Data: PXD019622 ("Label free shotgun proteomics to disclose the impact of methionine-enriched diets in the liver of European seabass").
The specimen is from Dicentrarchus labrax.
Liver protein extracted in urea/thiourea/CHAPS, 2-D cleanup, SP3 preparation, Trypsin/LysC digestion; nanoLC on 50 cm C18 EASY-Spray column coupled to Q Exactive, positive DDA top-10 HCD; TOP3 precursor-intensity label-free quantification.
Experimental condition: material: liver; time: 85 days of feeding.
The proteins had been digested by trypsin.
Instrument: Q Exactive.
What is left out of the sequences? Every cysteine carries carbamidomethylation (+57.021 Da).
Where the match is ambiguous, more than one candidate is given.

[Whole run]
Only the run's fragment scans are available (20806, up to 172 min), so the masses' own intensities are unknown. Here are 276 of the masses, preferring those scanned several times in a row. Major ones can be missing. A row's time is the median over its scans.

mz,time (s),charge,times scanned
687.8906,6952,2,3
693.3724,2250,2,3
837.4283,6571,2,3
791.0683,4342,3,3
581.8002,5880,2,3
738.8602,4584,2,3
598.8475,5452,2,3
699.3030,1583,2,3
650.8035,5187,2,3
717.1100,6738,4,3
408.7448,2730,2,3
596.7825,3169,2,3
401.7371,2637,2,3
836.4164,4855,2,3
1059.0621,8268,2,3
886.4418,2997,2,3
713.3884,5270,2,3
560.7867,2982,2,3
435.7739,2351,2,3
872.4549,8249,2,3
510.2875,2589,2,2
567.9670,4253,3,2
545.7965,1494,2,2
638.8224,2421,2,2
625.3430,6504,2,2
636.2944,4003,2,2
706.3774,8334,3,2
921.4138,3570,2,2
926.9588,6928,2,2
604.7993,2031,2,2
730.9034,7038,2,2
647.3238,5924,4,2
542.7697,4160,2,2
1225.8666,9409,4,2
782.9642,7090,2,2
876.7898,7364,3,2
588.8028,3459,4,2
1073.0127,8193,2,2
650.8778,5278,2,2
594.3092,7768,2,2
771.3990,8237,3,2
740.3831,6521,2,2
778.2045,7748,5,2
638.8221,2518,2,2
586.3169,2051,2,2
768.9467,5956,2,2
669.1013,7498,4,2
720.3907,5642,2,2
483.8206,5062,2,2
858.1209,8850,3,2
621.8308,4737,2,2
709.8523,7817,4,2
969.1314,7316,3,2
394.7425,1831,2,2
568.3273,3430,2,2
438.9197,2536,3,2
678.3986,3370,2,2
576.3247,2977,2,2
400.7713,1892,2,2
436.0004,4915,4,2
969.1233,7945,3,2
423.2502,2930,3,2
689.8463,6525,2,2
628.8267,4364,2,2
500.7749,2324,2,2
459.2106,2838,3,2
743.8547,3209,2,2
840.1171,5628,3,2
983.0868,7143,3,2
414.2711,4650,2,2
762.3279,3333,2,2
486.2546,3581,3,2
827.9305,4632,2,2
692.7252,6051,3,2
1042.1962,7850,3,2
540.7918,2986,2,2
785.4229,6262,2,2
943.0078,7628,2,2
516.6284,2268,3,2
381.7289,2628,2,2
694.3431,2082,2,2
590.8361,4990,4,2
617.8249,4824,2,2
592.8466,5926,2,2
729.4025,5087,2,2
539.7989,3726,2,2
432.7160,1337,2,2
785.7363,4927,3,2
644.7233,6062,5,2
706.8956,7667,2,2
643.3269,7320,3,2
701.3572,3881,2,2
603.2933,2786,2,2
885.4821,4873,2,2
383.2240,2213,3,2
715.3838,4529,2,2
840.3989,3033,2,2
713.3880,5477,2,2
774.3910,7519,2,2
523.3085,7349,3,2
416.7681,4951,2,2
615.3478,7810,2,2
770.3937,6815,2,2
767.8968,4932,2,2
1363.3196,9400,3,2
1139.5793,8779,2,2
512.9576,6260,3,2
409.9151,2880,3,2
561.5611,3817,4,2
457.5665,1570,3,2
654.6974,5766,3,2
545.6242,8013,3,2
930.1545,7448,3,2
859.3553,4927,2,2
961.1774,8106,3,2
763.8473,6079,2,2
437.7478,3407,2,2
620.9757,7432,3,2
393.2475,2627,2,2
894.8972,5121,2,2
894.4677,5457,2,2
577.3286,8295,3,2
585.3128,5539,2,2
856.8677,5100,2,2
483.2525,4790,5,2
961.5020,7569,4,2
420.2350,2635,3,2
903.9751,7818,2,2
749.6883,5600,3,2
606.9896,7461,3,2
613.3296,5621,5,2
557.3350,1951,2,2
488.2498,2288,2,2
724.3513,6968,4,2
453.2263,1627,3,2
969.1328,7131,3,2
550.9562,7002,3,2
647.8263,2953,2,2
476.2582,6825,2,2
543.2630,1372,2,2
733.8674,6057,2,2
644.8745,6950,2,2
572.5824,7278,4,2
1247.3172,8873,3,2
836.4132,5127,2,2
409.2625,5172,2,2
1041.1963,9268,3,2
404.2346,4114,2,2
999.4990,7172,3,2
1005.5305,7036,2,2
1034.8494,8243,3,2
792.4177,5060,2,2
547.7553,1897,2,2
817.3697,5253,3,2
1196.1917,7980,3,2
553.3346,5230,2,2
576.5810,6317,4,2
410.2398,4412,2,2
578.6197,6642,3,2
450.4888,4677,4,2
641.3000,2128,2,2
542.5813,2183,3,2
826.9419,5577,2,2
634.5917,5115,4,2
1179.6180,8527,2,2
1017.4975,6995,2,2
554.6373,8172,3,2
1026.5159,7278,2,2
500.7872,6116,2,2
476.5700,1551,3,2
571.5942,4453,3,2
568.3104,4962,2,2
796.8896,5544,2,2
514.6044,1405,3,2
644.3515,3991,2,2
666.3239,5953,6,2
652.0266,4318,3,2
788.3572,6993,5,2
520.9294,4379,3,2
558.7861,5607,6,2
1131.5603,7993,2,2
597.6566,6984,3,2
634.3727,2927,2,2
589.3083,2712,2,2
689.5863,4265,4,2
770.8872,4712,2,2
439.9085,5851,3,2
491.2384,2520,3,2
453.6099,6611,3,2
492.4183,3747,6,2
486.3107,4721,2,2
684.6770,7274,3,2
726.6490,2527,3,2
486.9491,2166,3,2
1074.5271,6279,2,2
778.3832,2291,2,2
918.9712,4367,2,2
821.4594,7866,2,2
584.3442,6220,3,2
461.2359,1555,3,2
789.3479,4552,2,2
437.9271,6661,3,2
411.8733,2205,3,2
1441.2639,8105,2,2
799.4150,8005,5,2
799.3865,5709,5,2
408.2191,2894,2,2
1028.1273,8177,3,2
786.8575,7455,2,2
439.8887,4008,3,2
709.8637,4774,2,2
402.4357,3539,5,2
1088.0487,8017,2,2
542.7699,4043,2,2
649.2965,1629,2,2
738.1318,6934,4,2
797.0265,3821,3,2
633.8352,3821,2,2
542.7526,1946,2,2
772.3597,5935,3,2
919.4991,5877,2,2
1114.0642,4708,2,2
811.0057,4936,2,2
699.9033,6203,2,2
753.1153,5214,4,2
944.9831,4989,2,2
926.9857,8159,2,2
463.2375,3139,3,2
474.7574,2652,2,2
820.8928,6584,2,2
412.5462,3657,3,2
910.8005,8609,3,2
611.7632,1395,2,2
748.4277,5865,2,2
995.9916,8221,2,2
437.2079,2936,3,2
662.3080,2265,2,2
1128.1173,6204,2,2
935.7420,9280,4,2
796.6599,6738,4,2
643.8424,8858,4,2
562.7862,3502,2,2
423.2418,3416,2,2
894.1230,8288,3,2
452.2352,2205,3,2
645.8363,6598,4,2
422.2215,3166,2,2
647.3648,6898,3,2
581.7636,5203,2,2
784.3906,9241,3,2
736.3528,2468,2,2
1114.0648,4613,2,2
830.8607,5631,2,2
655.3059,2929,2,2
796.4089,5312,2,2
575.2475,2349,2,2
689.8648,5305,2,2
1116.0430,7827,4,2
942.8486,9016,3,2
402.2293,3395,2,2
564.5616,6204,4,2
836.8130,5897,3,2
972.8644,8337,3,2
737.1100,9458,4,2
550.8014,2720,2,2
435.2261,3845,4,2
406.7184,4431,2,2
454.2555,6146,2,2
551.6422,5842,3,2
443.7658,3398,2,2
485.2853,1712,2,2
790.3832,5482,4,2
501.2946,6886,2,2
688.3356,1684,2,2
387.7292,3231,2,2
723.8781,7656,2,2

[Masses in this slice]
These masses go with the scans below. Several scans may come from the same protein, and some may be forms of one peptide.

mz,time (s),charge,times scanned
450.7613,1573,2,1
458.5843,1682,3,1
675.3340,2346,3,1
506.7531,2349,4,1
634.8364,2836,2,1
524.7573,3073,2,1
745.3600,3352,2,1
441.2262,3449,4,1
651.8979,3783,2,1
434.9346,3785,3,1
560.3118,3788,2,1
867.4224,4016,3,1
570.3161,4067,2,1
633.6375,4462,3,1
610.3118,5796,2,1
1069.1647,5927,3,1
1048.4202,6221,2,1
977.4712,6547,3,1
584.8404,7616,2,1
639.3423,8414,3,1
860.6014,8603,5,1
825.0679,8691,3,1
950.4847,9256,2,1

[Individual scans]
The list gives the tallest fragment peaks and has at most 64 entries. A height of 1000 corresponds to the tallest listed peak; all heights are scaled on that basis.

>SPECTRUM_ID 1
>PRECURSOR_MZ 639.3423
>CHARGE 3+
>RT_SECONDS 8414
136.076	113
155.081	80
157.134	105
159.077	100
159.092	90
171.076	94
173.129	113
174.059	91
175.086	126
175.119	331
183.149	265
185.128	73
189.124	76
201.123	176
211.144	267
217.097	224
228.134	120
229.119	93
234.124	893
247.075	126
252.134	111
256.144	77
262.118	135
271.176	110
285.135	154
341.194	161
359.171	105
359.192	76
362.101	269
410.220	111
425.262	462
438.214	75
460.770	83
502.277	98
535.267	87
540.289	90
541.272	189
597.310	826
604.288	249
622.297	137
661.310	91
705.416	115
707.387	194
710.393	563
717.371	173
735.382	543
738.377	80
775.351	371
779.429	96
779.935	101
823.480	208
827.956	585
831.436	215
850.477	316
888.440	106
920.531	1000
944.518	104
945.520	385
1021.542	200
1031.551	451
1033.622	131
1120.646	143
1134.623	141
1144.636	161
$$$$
Proposed sequence: NFPPGPWSLPLIGDLHR (0.99)
From: Cytochrome P450 2J6 (A0A8C4HDW7)
Annotated peaks: 155.081 = internal PG | 159.092 = imm. W | 173.129 = internal SL-CO | 175.119 = y1+ | 183.149 = internal LP-CO | 201.123 = internal SL | 211.144 = internal LP | 229.119 = internal DL | 234.124 = a2+ | 252.134 = internal PPG | 262.118 = b2+ | 359.171 = b3+ | 425.262 = y3+ | 438.214 = b4-H2O+ | 460.770 = y8++ | 535.267 = internal PPGPW | 540.289 = y4+ | 597.310 = y5+ | 622.297 = internal PPGPWS | 710.393 = y6+ | 779.429 = y14++ | 779.935 = y14++ iso1 | 823.480 = y7+ | 827.956 = y15++ | 920.531 = y8+ | 1033.622 = y9+ | 1120.646 = y10+
Probably mixed in: MDDLAGGLISLSELHAFK, 3+, precursor 639.66. Ions: 247.075 = b2+ | 362.101 = b3+ | 502.277 = y4+ | 831.436 = y7+ | 944.518 = y8+ | 1031.551 = y9+ | 1144.636 = y10+

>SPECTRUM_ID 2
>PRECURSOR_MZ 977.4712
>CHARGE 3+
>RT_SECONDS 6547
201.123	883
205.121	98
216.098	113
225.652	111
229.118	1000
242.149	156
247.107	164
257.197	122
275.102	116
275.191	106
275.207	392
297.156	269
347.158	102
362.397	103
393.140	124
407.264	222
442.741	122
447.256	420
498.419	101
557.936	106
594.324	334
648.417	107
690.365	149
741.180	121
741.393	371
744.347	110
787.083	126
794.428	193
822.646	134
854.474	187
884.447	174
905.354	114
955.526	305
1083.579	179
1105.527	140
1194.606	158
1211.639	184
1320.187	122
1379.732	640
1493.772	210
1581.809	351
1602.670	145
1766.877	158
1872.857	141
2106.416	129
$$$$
Proposed sequence: VEYNDNTSLQWSNPAQQTLFFGDKK (0.99)
From: Ig-like domain-containing protein (cadm2a, A0A8C4H3B1)
Annotated peaks: 201.123 = a2+ | 216.098 = internal NT | 229.118 = b2+ | 242.149 = internal LQ | 257.197 = y2-H2O+ | 275.207 = y2+ | 297.156 = internal PAQ | 393.140 = internal YND | 447.256 = y4+ | 594.324 = y5+ | 690.365 = y12++ | 741.393 = y6+ | 854.474 = y7+ | 905.354 = b8-H2O+ | 955.526 = y8+ | 1083.579 = y9+ | 1194.606 = y10-NH3+ | 1211.639 = y10+ | 1379.732 = y12+ | 1493.772 = y13+ | 1766.877 = y15+

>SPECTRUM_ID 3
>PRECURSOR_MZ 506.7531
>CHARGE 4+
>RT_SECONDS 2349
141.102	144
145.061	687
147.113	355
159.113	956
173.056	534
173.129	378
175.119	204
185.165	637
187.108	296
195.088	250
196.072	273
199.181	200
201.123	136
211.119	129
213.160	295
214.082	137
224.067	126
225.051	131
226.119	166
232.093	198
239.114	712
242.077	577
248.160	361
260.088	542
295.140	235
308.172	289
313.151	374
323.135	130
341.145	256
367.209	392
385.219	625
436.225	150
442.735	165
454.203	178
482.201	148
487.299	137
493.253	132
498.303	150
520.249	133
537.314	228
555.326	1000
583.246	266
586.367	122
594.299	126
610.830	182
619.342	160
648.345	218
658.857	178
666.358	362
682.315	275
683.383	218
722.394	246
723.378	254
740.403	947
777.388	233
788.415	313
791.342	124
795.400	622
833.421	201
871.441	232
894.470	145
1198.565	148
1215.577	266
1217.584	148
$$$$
Proposed sequence: DGSVLVTHGGTEMGQGIHTK (0.99)
From: Xanthine dehydrogenase/oxidase (A0A8C4IQP1)
Annotated peaks: 145.061 = a2+ | 147.113 = y1+ | 159.113 = internal SV-CO | 173.056 = b2+ | 173.129 = internal VT-CO | 185.165 = internal VL-CO | 187.108 = internal SV | 195.088 = internal HG | 201.123 = internal VT | 211.119 = internal TH-CO | 213.160 = internal VL | 232.093 = a3+ | 239.114 = internal TH | 242.077 = b3-H2O+ | 248.160 = y2+ | 260.088 = b3+ | 308.172 = internal GIH | 341.145 = b4-H2O+ | 367.209 = y3-H2O+ | 385.219 = y3+ | 436.225 = y8++ | 498.303 = y4+ | 537.314 = y5-H2O+ | 555.326 = y5+ | 666.358 = y6-NH3+ | 683.383 = y6+ | 722.394 = y7-H2O+ | 723.378 = y7-NH3+ | 740.403 = y7+ | 833.421 = y16++ | 871.441 = y8+ | 1215.577 = y12+

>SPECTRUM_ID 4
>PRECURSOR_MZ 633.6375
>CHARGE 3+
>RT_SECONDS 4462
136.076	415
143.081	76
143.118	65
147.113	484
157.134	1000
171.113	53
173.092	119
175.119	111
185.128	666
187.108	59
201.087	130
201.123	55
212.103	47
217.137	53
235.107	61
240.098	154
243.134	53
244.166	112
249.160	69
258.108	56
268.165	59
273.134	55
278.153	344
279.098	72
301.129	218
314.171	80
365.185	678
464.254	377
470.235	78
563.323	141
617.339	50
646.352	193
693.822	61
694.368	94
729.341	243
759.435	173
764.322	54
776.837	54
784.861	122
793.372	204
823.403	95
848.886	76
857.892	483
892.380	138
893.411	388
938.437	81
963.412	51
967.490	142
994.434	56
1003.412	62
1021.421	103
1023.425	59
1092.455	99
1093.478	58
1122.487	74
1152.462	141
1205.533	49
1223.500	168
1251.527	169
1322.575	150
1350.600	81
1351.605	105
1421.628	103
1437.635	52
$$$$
Proposed sequence: LAEQAERYDEMVVSMK (0.99)
From: 14-3-3 protein epsilon (ywhae1, A0A8P4GQE6)
Annotated peaks: 136.076 = imm. Y | 147.113 = y1+ | 157.134 = a2+ | 173.092 = internal AE-CO | 185.128 = b2+ | 187.108 = internal VS | 201.087 = internal AE | 240.098 = internal EQ-H2O | 258.108 = internal EQ | 278.153 = y2+ | 279.098 = internal YD | 314.171 = b3+ | 365.185 = y3+ | 464.254 = y4+ | 563.323 = y5+ | 693.822 = y11++ | 694.368 = y6+ | 729.341 = y12++ | 784.861 = y13-NH3++ | 793.372 = y13++ | 823.403 = y7+ | 848.886 = y14-H2O++ | 857.892 = y14++ | 893.411 = y15++ | 938.437 = y8+ | 1205.533 = b10+

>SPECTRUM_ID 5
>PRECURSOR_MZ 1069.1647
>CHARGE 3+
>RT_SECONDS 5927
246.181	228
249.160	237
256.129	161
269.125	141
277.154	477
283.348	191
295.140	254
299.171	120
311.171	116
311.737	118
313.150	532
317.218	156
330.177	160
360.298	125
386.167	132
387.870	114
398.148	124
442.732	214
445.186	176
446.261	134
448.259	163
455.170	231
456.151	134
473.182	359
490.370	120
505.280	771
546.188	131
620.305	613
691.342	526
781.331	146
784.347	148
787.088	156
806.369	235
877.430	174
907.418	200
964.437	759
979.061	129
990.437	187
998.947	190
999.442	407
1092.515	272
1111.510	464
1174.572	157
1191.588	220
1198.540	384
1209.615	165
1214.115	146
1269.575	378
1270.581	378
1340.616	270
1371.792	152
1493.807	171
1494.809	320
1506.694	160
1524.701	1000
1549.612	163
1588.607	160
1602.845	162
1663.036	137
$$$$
Proposed sequence: IYISETSTNTVPNTCPSAASFGTDAN[Deamidated]GMAVK (0.99)
From: Xanthine dehydrogenase/oxidase (A0A8C4IQP1)
Annotated peaks: 246.181 = y2+ | 249.160 = a2+ | 256.129 = internal PSA | 277.154 = b2+ | 295.140 = internal PNT-H2O | 311.171 = internal VPN | 313.150 = internal PNT | 317.218 = y3+ | 448.259 = y4+ | 473.182 = internal PNTC | 505.280 = y5+ | 620.305 = y6+ | 691.342 = y7+ | 806.369 = y8+ | 877.430 = b8-H2O+ | 907.418 = y9+ | 964.437 = y10+ | 990.437 = y20-NH3++ | 998.947 = y20++ | 999.442 = y20++ iso1 | 1092.515 = b10-H2O+ | 1111.510 = y11+ | 1191.588 = b11-H2O+ | 1198.540 = y12+ | 1269.575 = y13+ | 1270.581 = y13+ iso1 | 1340.616 = y14+ | 1506.694 = y16-H2O+ | 1524.701 = y16+

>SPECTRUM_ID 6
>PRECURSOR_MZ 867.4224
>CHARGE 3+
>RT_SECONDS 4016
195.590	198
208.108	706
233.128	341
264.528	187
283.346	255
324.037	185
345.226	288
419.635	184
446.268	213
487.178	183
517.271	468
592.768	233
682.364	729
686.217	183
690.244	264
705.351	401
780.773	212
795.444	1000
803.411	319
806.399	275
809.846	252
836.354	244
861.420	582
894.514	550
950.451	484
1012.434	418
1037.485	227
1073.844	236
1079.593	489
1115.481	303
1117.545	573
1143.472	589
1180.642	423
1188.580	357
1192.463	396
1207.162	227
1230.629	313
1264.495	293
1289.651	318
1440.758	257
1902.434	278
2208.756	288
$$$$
Proposed sequence: QPSTTDRENMPYTNAVIHEIQR (0.90)
From: Cytochrome P450 2J6 (A0A8C4HDW7)
Annotated peaks: 208.108 = b2-H2O+ | 682.364 = y5+ | 795.444 = y6+ | 809.846 = b14-NH3++ | 861.420 = precursor-H2O+++ | 894.514 = y7+ | 1012.434 = b9-NH3+ | 1079.593 = y9+ | 1143.472 = b10-NH3+ | 1180.642 = y10+ | 1440.758 = y12+

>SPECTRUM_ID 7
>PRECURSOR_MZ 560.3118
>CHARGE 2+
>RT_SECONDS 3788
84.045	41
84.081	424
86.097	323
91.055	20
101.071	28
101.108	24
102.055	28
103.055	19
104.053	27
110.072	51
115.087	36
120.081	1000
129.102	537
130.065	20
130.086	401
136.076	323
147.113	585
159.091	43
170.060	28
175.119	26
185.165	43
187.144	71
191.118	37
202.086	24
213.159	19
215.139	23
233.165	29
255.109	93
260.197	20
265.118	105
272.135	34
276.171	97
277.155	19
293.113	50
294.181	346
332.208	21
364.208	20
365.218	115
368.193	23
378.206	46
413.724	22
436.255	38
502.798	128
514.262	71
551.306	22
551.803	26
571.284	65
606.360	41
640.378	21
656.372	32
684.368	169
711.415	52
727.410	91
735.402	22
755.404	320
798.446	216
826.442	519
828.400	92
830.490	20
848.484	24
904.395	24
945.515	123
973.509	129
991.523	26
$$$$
Proposed sequence: no reliable match

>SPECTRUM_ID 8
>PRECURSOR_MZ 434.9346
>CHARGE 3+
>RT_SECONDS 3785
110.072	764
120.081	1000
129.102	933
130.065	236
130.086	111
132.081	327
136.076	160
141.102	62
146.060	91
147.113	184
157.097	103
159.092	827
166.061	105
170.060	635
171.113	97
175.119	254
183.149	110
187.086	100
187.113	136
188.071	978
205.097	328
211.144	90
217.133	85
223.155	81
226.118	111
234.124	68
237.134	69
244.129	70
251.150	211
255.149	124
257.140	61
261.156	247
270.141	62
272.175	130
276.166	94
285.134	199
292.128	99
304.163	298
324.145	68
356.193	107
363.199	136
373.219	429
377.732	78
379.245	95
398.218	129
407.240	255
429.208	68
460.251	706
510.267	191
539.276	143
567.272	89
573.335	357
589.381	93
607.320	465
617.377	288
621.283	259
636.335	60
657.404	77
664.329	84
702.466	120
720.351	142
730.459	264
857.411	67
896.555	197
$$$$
Proposed sequence: GVLHPLIISPTR (0.99)
From: Xanthine dehydrogenase/oxidase (A0A8C4IQP1)
Annotated peaks: 110.072 = imm. H | 129.102 = a2+ | 157.097 = b2+ | 175.119 = y1+ | 187.113 = y3++ | 276.166 = y2+ | 356.193 = y3-NH3+ | 373.219 = y3+ | 379.245 = a4+ | 407.240 = b4+ | 460.251 = y4+ | 573.335 = y5+ | 589.381 = a6+ | 617.377 = b6+ | 702.466 = a7+ | 730.459 = b7+ | 896.555 = y8+

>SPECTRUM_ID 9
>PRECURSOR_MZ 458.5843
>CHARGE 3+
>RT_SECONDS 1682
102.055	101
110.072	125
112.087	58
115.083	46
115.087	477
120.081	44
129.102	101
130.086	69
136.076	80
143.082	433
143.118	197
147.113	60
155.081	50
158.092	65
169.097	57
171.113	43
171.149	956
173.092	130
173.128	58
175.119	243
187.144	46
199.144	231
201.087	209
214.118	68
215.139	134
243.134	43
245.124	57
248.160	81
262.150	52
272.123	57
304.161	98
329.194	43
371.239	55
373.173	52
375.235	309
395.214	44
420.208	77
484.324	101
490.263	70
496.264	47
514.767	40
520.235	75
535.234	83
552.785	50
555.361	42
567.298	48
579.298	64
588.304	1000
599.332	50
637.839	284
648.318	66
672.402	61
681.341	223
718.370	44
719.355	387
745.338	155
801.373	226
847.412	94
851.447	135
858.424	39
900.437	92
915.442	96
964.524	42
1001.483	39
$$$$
Proposed sequence: VVATREEVDISR (0.99)
From: histidine--tRNA ligase (hars, A0A8C4DQZ0)
Annotated peaks: 102.055 = imm. E | 112.087 = imm. R-NH3 | 143.118 = internal VA-CO | 155.081 = internal AT-H2O | 158.092 = y1-NH3+ | 171.113 = internal VA | 171.149 = a2+ | 173.092 = internal AT | 175.119 = y1+ | 199.144 = b2+ | 245.124 = y2-NH3+ | 262.150 = y2+ | 329.194 = internal ATR | 375.235 = y3+ | 490.263 = y4+ | 552.785 = y9++ | 579.298 = y10-H2O++ | 588.304 = y10++ | 637.839 = y11++ | 718.370 = y6+ | 847.412 = y7+
Probably mixed in: AAAEIGINATHM[Oxidation]R, 3+, precursor 457.57. Ions: 143.082 = b2+ | 214.118 = b3+ | 745.338 = y6+ | 858.424 = y7+ | 915.442 = y8+

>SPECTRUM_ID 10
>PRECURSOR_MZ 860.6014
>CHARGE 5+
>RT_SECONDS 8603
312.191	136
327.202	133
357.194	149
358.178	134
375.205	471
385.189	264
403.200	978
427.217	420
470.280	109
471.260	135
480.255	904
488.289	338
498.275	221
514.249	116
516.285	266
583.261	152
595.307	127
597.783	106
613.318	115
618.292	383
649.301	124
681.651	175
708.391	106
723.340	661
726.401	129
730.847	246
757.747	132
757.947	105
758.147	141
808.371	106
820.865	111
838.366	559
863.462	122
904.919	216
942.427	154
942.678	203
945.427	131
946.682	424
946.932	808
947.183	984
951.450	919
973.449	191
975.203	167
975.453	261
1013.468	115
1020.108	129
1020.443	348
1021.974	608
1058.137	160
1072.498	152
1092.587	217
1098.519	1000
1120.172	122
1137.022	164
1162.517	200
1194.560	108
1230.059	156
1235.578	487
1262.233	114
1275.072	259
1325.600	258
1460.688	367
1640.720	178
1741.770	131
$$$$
Proposed sequence: GTMILPTLDSVLHDESMWETPHSFNPQHFLDQDGTFR (0.90)
From: Cytochrome P450 2J6 (A0A8C4HDW7)
Annotated peaks: 312.191 = internal LPT | 375.205 = a4+ | 385.189 = b4-H2O+ | 403.200 = b4+ | 427.217 = internal PTLD | 480.255 = y4+ | 488.289 = a5+ | 498.275 = b5-H2O+ | 514.249 = internal PTLDS | 516.285 = b5+ | 583.261 = internal PHSFN | 613.318 = internal PTLDSV | 618.292 = y10++ | 649.301 = y16+++ | 681.651 = y17+++ | 723.340 = y6+ | 730.847 = y12++ | 838.366 = y7+ | 904.919 = y15++ | 951.450 = y8+ | 973.449 = y16++ | 1013.468 = y17-NH3++ | 1020.108 = y25+++ | 1020.443 = y25+++ iso1 | 1021.974 = y17++ | 1072.498 = y18++ | 1098.519 = y9+ | 1137.022 = y19++ | 1230.059 = y20++ | 1235.578 = y10+ | 1460.688 = y12+

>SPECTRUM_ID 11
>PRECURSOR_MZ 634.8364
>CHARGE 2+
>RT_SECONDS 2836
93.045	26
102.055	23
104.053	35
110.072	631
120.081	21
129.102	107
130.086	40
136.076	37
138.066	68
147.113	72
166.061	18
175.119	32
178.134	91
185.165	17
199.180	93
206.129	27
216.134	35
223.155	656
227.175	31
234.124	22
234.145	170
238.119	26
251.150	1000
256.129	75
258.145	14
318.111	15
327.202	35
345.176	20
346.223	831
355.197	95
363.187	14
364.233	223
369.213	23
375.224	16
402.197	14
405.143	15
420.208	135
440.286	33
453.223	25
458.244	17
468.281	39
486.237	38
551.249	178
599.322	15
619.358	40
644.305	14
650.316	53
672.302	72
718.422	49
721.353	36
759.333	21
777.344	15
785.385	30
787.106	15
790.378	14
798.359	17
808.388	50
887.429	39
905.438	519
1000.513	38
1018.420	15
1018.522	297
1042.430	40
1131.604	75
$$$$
Proposed sequence: HLLPSAVMGESK (0.99)
From: 14-3-3 protein epsilon (ywhae1, A0A8P4GQE6)
Annotated peaks: 102.055 = imm. E | 104.053 = imm. M | 110.072 = imm. H | 129.102 = y1-H2O+ | 130.086 = y1-NH3+ | 147.113 = y1+ | 199.180 = internal LL-CO | 216.134 = y2-H2O+ | 223.155 = a2+ | 227.175 = internal LL | 234.145 = y2+ | 238.119 = internal PSA-H2O | 251.150 = b2+ | 256.129 = internal PSA | 258.145 = internal SAV | 318.111 = internal MGE | 345.176 = y3-H2O+ | 346.223 = b3-H2O+ | 355.197 = internal PSAV | 363.187 = y3+ | 364.233 = b3+ | 369.213 = internal LPSA | 402.197 = y4-H2O+ | 405.143 = internal MGES | 420.208 = y4+ | 453.223 = y9++ | 486.237 = internal PSAVM | 551.249 = y5+ | 619.358 = b6+ | 650.316 = y6+ | 718.422 = b7+ | 721.353 = y7+ | 790.378 = y8-H2O+ | 808.388 = y8+ | 887.429 = y9-H2O+ | 905.438 = y9+ | 1000.513 = y10-H2O+ | 1018.522 = y10+ | 1131.604 = y11+

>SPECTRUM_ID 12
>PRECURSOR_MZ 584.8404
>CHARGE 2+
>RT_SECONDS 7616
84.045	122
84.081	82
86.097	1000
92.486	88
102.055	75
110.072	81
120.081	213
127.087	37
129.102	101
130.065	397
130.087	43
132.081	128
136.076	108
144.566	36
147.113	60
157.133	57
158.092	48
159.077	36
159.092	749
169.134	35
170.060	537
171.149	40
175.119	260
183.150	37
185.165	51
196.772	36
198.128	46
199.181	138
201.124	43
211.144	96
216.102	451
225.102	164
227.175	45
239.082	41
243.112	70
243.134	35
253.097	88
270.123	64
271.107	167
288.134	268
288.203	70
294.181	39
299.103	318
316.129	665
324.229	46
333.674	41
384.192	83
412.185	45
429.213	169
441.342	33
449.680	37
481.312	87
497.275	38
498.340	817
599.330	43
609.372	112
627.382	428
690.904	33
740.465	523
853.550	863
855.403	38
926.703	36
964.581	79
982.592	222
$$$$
Proposed sequence: WELIEPLLR (0.99)
From: Polypeptide N-acetylgalactosaminyltransferase (galnt16, A0A8C4F3W1)
Annotated peaks: 84.045 = imm. E-H2O | 86.097 = imm. L/I | 102.055 = imm. E | 158.092 = y1-NH3+ | 159.092 = imm. W | 175.119 = y1+ | 183.150 = internal PL-CO | 199.181 = internal LI-CO | 211.144 = internal PL | 227.175 = internal LI | 243.134 = internal EL | 288.134 = a2+ | 288.203 = y2+ | 316.129 = b2+ | 324.229 = internal PLL | 429.213 = b3+ | 481.312 = y4-NH3+ | 498.340 = y4+ | 609.372 = y5-H2O+ | 627.382 = y5+ | 740.465 = y6+ | 853.550 = y7+ | 964.581 = y8-H2O+ | 982.592 = y8+

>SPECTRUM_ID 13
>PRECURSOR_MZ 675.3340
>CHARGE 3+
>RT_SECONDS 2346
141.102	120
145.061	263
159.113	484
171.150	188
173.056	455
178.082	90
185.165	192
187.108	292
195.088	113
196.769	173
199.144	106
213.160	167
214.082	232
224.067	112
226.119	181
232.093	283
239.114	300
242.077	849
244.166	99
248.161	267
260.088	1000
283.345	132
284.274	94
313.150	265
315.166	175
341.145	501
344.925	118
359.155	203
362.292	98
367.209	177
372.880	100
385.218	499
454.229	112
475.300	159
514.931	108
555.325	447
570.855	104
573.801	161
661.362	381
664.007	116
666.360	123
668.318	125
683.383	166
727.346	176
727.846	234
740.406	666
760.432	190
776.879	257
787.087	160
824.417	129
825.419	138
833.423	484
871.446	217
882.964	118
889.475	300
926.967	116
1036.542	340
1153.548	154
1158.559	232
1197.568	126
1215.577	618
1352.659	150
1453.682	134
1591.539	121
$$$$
Same neutral mass as scan 3, at another charge and at about the same time. Shared peaks include that scan's y2+, y3+, y5+, y6+, y7+, y8+, y12+ and y16++.
Proposed sequence: DGSVLVTHGGTEMGQGIHTK (0.99)
From: Xanthine dehydrogenase/oxidase (A0A8C4IQP1)
Annotated peaks: 145.061 = a2+ | 159.113 = internal SV-CO | 173.056 = b2+ | 185.165 = internal VL-CO | 187.108 = internal SV | 195.088 = internal HG | 213.160 = internal VL | 232.093 = a3+ | 239.114 = internal TH | 242.077 = b3-H2O+ | 248.161 = y2+ | 260.088 = b3+ | 341.145 = b4-H2O+ | 359.155 = b4+ | 367.209 = y3-H2O+ | 385.218 = y3+ | 454.229 = b5-H2O+ | 555.325 = y5+ | 666.360 = y6-NH3+ | 683.383 = y6+ | 727.346 = y14++ | 727.846 = y14++ iso1 | 740.406 = y7+ | 776.879 = y15++ | 824.417 = y16-H2O++ | 833.423 = y16++ | 871.446 = y8+ | 882.964 = y17++ | 1153.548 = b12+ | 1158.559 = y11+ | 1197.568 = y12-H2O+ | 1215.577 = y12+ | 1453.682 = y14+

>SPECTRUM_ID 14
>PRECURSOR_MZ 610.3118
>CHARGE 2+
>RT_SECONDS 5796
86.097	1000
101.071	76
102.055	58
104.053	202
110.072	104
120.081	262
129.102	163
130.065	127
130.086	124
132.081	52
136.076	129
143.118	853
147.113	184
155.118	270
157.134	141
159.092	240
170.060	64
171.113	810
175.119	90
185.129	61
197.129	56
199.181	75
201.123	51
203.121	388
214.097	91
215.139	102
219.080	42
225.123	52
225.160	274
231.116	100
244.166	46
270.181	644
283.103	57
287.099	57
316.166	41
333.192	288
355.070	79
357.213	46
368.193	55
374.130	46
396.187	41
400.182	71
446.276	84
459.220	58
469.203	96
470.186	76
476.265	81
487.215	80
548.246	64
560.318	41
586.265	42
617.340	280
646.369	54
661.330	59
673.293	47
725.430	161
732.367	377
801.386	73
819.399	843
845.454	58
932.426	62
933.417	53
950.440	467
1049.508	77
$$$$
Proposed sequence: GLVMSN[Deamidated]GNLWK (0.99)
From: Cytochrome P450 2J6 (A0A8C4HDW7)
Annotated peaks: 86.097 = imm. L/I | 104.053 = imm. M | 129.102 = y1-H2O+ | 130.086 = y1-NH3+ | 143.118 = a2+ | 147.113 = y1+ | 159.092 = imm. W | 171.113 = b2+ | 203.121 = internal VM-CO | 219.080 = internal MS | 231.116 = internal VM | 270.181 = b3+ | 287.099 = internal N[Deamidated]GN | 316.166 = y2-NH3+ | 333.192 = y2+ | 374.130 = internal SN[Deamidated]GN | 400.182 = internal N[Deamidated]GNL | 446.276 = y3+ | 560.318 = y4+ | 617.340 = y5+ | 732.367 = y6+ | 801.386 = y7-H2O+ | 819.399 = y7+ | 932.426 = y8-H2O+ | 933.417 = y8-NH3+ | 950.440 = y8+ | 1049.508 = y9+

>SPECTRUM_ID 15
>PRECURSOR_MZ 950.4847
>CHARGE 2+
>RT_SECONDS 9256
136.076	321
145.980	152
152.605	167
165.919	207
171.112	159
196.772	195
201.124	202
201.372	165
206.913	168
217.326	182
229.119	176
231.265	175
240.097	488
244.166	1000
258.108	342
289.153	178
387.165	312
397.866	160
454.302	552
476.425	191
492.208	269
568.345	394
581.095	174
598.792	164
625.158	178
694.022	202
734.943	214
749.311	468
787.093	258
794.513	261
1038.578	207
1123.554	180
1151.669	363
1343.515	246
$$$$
Proposed sequence: [Acetyl]-AGSFSQELEDLLNPLPK (0.99)
From: Protein AATF (A0A8C4E712)
Annotated peaks: 201.124 = internal DL-CO | 229.119 = internal DL | 240.097 = b3-H2O+ | 244.166 = y2+ | 258.108 = b3+ | 387.165 = b4-H2O+ | 454.302 = y4+ | 492.208 = b5+ | 568.345 = y5+ | 749.311 = b7+ | 794.513 = y7+ | 1038.578 = y9+ | 1151.669 = y10+

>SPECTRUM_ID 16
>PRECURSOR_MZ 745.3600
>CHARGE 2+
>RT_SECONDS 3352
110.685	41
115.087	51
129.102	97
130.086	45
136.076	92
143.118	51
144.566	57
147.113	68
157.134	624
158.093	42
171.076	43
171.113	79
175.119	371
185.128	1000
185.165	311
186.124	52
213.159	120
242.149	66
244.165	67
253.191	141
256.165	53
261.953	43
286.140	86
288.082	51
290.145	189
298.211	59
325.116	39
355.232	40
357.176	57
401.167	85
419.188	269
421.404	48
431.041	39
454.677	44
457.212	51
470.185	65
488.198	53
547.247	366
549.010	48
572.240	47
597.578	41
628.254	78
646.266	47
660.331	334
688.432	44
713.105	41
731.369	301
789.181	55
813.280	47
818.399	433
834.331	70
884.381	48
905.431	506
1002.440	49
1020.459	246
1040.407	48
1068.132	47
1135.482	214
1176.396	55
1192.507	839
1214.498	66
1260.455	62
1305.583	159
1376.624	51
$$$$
Proposed sequence: IALGDDSSAIQEDR (0.75)
Annotated peaks: 143.118 = internal LG-CO | 157.134 = a2+ | 158.093 = y1-NH3+ | 171.113 = internal LG | 175.119 = y1+ | 185.128 = b2+ | 242.149 = internal IQ | 286.140 = internal LGD | 288.082 = internal GDD | 290.145 = y2+ | 298.211 = b3+ | 355.232 = b4+ | 357.176 = internal ALGD | 401.167 = internal LGDD | 419.188 = y3+ | 547.247 = y4+ | 660.331 = y5+ | 731.369 = y6+ | 818.399 = y7+ | 905.431 = y8+ | 1002.440 = y9-H2O+ | 1020.459 = y9+ | 1135.482 = y10+ | 1192.507 = y11+ | 1305.583 = y12+ | 1376.624 = y13+

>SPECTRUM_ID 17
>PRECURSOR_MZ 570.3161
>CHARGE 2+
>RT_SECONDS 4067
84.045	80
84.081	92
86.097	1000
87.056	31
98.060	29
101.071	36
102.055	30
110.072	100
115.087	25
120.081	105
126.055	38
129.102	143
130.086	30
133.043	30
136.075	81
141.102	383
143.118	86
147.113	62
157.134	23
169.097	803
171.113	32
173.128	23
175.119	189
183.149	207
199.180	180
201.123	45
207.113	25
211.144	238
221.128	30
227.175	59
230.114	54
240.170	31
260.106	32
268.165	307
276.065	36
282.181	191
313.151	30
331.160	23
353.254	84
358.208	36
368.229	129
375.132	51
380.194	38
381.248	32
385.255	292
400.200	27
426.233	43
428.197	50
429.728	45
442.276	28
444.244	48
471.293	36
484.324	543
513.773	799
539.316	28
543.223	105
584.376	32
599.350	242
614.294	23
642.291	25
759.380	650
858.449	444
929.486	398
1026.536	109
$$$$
Proposed sequence: IPAVCDVPLR (0.99)
From: Xanthine dehydrogenase/oxidase (A0A8C4IQP1)
Annotated peaks: 86.097 = imm. L/I | 133.043 = imm. C(cam) | 141.102 = internal PA-CO | 143.118 = internal AV-CO | 169.097 = internal PA | 171.113 = internal AV | 175.119 = y1+ | 183.149 = a2+ | 211.144 = b2+ | 260.106 = internal VC | 268.165 = internal PAV | 276.065 = internal CD | 282.181 = b3+ | 353.254 = a4+ | 368.229 = y3-NH3+ | 375.132 = internal VCD | 380.194 = y6++ | 381.248 = b4+ | 385.255 = y3+ | 428.197 = internal PAVC | 429.728 = y7++ | 484.324 = y4+ | 513.773 = y9++ | 543.223 = internal PAVCD | 599.350 = y5+ | 642.291 = internal PAVCDV | 759.380 = y6+ | 858.449 = y7+ | 929.486 = y8+ | 1026.536 = y9+

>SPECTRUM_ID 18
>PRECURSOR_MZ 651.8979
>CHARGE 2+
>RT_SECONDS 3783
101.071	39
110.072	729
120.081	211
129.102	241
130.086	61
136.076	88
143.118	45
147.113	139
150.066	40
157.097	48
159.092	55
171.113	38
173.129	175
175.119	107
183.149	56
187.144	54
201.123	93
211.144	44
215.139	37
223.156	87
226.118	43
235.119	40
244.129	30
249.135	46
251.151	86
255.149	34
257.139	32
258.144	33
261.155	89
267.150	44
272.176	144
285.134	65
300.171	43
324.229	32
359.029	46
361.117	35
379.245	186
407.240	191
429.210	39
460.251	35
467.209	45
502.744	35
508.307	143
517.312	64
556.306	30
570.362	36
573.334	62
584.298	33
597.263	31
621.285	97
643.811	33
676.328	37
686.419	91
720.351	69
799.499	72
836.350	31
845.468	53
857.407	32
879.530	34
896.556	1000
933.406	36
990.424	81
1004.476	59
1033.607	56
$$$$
Same neutral mass as scan 8, in a different charge state and at about the same time. The peaks in common include scan 8's b2+, b4+, y1+, y4+, y5+ and y8+.
Proposed sequence: GVLHPLIISPTR (0.99)
From: Xanthine dehydrogenase/oxidase (A0A8C4IQP1)
Annotated peaks: 110.072 = imm. H | 129.102 = a2+ | 157.097 = b2+ | 173.129 = internal IS-CO | 175.119 = y1+ | 183.149 = internal PL-CO | 201.123 = internal IS | 211.144 = internal PL | 223.156 = internal LH-CO | 235.119 = internal HP | 251.151 = internal LH | 324.229 = internal PLI | 379.245 = a4+ | 407.240 = b4+ | 460.251 = y4+ | 508.307 = y9-H2O++ | 517.312 = y9++ | 556.306 = y5-NH3+ | 573.334 = y5+ | 686.419 = y6+ | 799.499 = y7+ | 879.530 = y8-NH3+ | 896.556 = y8+ | 1033.607 = y9+

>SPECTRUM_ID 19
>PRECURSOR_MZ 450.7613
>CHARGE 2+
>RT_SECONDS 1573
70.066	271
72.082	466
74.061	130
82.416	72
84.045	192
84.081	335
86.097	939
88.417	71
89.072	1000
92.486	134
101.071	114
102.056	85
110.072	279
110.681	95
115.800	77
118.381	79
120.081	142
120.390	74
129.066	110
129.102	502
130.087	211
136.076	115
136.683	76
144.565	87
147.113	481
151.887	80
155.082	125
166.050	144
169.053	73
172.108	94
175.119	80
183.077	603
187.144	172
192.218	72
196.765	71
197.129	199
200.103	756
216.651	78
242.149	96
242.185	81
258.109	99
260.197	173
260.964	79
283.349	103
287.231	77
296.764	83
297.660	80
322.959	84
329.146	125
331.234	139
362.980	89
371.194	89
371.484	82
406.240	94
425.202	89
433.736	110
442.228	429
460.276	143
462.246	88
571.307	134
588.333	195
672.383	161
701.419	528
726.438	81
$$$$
Proposed sequence: AQIQEAIK (0.99)
From: histidine--tRNA ligase (hars, A0A8C4DQZ0)
Annotated peaks: 84.045 = imm. E-H2O | 84.081 = imm. K-NH3 | 86.097 = imm. L/I | 101.071 = imm. Q | 102.056 = imm. E | 129.102 = y1-H2O+ | 130.087 = y1-NH3+ | 147.113 = y1+ | 172.108 = a2+ | 183.077 = b2-NH3+ | 200.103 = b2+ | 242.185 = y2-H2O+ | 260.197 = y2+ | 329.146 = internal QEA | 331.234 = y3+ | 371.194 = internal IQE | 406.240 = y7-H2O++ | 442.228 = internal IQEA | 460.276 = y4+ | 571.307 = y5-NH3+ | 588.333 = y5+ | 701.419 = y6+

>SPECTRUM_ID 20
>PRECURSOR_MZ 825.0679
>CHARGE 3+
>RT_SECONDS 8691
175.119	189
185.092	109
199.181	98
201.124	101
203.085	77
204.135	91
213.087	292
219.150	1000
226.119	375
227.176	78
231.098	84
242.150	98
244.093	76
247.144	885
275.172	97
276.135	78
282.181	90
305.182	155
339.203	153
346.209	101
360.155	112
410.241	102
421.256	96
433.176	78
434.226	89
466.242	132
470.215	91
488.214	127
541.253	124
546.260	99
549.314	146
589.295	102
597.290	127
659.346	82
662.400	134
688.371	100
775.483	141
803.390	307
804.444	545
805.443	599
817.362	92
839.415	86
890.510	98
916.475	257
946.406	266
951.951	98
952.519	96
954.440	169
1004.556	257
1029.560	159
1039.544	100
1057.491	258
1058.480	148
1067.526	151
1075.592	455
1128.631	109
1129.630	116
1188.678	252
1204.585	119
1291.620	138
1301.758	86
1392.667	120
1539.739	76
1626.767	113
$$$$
Proposed sequence: FVIPDFQSFTSHIDELYESAK (0.99)
From: glutaminase (glsb, A0A8C4I5P8)
Annotated peaks: 201.124 = y2-NH3+ | 219.150 = a2+ | 247.144 = b2+ | 305.182 = y3+ | 360.155 = internal PDF | 434.226 = y4+ | 488.214 = internal PDFQ | 597.290 = y5+ | 839.415 = y7+ | 954.440 = y8+ | 1057.491 = y18++ | 1067.526 = y9+ | 1204.585 = y10+ | 1291.620 = y11+ | 1392.667 = y12+ | 1539.739 = y13+ | 1626.767 = y14+

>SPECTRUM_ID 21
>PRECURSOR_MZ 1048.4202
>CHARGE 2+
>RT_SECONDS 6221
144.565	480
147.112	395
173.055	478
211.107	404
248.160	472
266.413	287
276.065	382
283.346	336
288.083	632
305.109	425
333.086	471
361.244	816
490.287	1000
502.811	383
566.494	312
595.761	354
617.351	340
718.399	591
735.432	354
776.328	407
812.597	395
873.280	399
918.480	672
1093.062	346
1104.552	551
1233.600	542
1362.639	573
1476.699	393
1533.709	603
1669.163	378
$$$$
Proposed sequence: DGDCDGGGEEWAEEVELTK (0.99)
From: Serine/threonine-protein phosphatase CPPED1 (CPPED1, E6ZGN9)
Annotated peaks: 147.112 = y1+ | 173.055 = b2+ | 248.160 = y2+ | 276.065 = internal DC | 288.083 = b3+ | 333.086 = internal GDC | 361.244 = y3+ | 490.287 = y4+ | 718.399 = y6+ | 918.480 = y8+ | 1104.552 = y9+ | 1233.600 = y10+ | 1362.639 = y11+ | 1476.699 = y13+ | 1533.709 = y14+

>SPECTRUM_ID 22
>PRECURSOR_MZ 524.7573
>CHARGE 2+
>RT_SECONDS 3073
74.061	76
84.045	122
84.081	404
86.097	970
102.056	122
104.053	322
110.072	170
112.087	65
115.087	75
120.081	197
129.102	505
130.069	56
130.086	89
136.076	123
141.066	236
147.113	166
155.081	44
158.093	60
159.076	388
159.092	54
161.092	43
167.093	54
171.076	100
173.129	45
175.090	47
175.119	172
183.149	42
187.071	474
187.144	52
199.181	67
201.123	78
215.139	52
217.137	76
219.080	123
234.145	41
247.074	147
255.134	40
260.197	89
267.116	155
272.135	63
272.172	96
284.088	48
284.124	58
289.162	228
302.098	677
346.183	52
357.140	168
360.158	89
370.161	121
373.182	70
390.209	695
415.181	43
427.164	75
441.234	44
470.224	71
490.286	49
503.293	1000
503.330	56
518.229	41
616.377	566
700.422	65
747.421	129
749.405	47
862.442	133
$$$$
Proposed sequence: GEDMLITGGR (0.99)
From: Xanthine dehydrogenase/oxidase (A0A8C4IQP1)
Annotated peaks: 74.061 = imm. T | 84.045 = imm. E-H2O | 86.097 = imm. L/I | 102.056 = imm. E | 104.053 = imm. M | 112.087 = imm. R-NH3 | 158.093 = y1-NH3+ | 159.076 = a2+ | 175.119 = y1+ | 187.071 = b2+ | 187.144 = internal IT-CO | 215.139 = internal IT | 219.080 = internal DM-CO | 247.074 = internal DM | 272.135 = y3-NH3+ | 284.088 = b3-H2O+ | 289.162 = y3+ | 302.098 = b3+ | 360.158 = internal DML | 373.182 = y4-NH3+ | 390.209 = y4+ | 503.293 = y5+ | 616.377 = y6+ | 747.421 = y7+ | 862.442 = y8+

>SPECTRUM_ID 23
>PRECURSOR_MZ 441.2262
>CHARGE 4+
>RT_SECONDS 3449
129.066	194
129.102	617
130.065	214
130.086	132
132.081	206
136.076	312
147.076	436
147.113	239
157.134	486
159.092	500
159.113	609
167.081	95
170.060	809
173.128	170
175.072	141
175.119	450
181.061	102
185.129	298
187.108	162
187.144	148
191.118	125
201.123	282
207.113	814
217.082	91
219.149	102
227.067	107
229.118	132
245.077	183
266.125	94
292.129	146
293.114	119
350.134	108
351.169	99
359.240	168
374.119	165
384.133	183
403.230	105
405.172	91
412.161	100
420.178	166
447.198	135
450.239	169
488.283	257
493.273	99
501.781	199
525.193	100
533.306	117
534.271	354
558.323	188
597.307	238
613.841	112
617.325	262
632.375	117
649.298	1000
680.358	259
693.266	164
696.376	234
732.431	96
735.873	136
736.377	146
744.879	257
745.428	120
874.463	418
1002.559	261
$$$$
Proposed sequence: SSVEDEIKEKEEAIR (0.99)
From: Epidermal growth factor receptor pathway substrate 15 (A0A8C4IVS3)
Annotated peaks: 147.076 = a2+ | 175.072 = b2+ | 175.119 = y1+ | 359.240 = y3+ | 374.119 = internal EDE | 488.283 = y4+ | 493.273 = y8-NH3++ | 501.781 = y8++ | 558.323 = y9++ | 613.841 = y10-H2O++ | 617.325 = y5+ | 680.358 = y11++ | 735.873 = y12-H2O++ | 736.377 = y12-H2O++ iso1 | 744.879 = y12++ | 874.463 = y7+ | 1002.559 = y8+

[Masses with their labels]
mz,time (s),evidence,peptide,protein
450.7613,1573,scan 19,AQIQEAIK,hars
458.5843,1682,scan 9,VVATREEVDISR,hars
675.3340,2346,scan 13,DGSVLVTHGGTEMGQGIHTK,Xanthine dehydrogenase/oxidase (A0A8C4IQP1)
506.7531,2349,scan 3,DGSVLVTHGGTEMGQGIHTK,Xanthine dehydrogenase/oxidase (A0A8C4IQP1)
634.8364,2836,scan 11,HLLPSAVMGESK,ywhae1
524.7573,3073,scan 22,GEDMLITGGR,Xanthine dehydrogenase/oxidase (A0A8C4IQP1)
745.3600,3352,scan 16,IALGDDSSAIQEDR (uncertain),-
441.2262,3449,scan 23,SSVEDEIKEKEEAIR,Epidermal growth factor receptor pathway substrate 15 (A0A8C4IVS3)
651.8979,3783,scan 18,GVLHPLIISPTR,Xanthine dehydrogenase/oxidase (A0A8C4IQP1)
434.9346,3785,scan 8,GVLHPLIISPTR,Xanthine dehydrogenase/oxidase (A0A8C4IQP1)
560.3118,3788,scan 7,unassigned,-
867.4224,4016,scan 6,QPSTTDRENMPYTNAVIHEIQR,Cytochrome P450 2J6 (A0A8C4HDW7)
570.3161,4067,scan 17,IPAVCDVPLR,Xanthine dehydrogenase/oxidase (A0A8C4IQP1)
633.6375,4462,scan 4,LAEQAERYDEMVVSMK,ywhae1
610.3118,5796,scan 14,GLVMSN[Deamidated]GNLWK,Cytochrome P450 2J6 (A0A8C4HDW7)
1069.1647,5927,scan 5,IYISETSTNTVPNTCPSAASFGTDAN[Deamidated]GMAVK,Xanthine dehydrogenase/oxidase (A0A8C4IQP1)
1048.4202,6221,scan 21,DGDCDGGGEEWAEEVELTK,CPPED1
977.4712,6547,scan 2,VEYNDNTSLQWSNPAQQTLFFGDKK,cadm2a
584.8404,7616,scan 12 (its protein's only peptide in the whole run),WELIEPLLR,galnt16 (rests on one peptide)
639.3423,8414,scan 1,NFPPGPWSLPLIGDLHR,Cytochrome P450 2J6 (A0A8C4HDW7)
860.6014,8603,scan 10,GTMILPTLDSVLHDESMWETPHSFNPQHFLDQDGTFR,Cytochrome P450 2J6 (A0A8C4HDW7)
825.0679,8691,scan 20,FVIPDFQSFTSHIDELYESAK,glsb
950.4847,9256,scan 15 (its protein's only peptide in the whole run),[Acetyl]-AGSFSQELEDLLNPLPK,Protein AATF (A0A8C4E712) (rests on one peptide)

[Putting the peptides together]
- Scans 1, 6, 10 and 14: 4 peptides of Cytochrome P450 2J6 (A0A8C4HDW7). These scans cover residues 42-58, 125-135, 349-370 and 397-433 of its 501 residues.
- Scans 3, 5, 8, 13, 17, 18 and 22: 5 peptides of Xanthine dehydrogenase/oxidase (A0A8C4IQP1). These scans cover residues 278-289, 840-849, 1036-1055, 1071-1101 and 1239-1248 of its 1339 residues.
- Scans 4 and 11: 2 peptides of 14-3-3 protein epsilon (ywhae1, A0A8P4GQE6). These scans cover residues 13-28 and 107-118 of its 255 residues.
- Scans 9 and 19: 2 peptides of histidine--tRNA ligase (hars, A0A8C4DQZ0). These scans cover residues 5-12 and 490-501 of its 515 residues.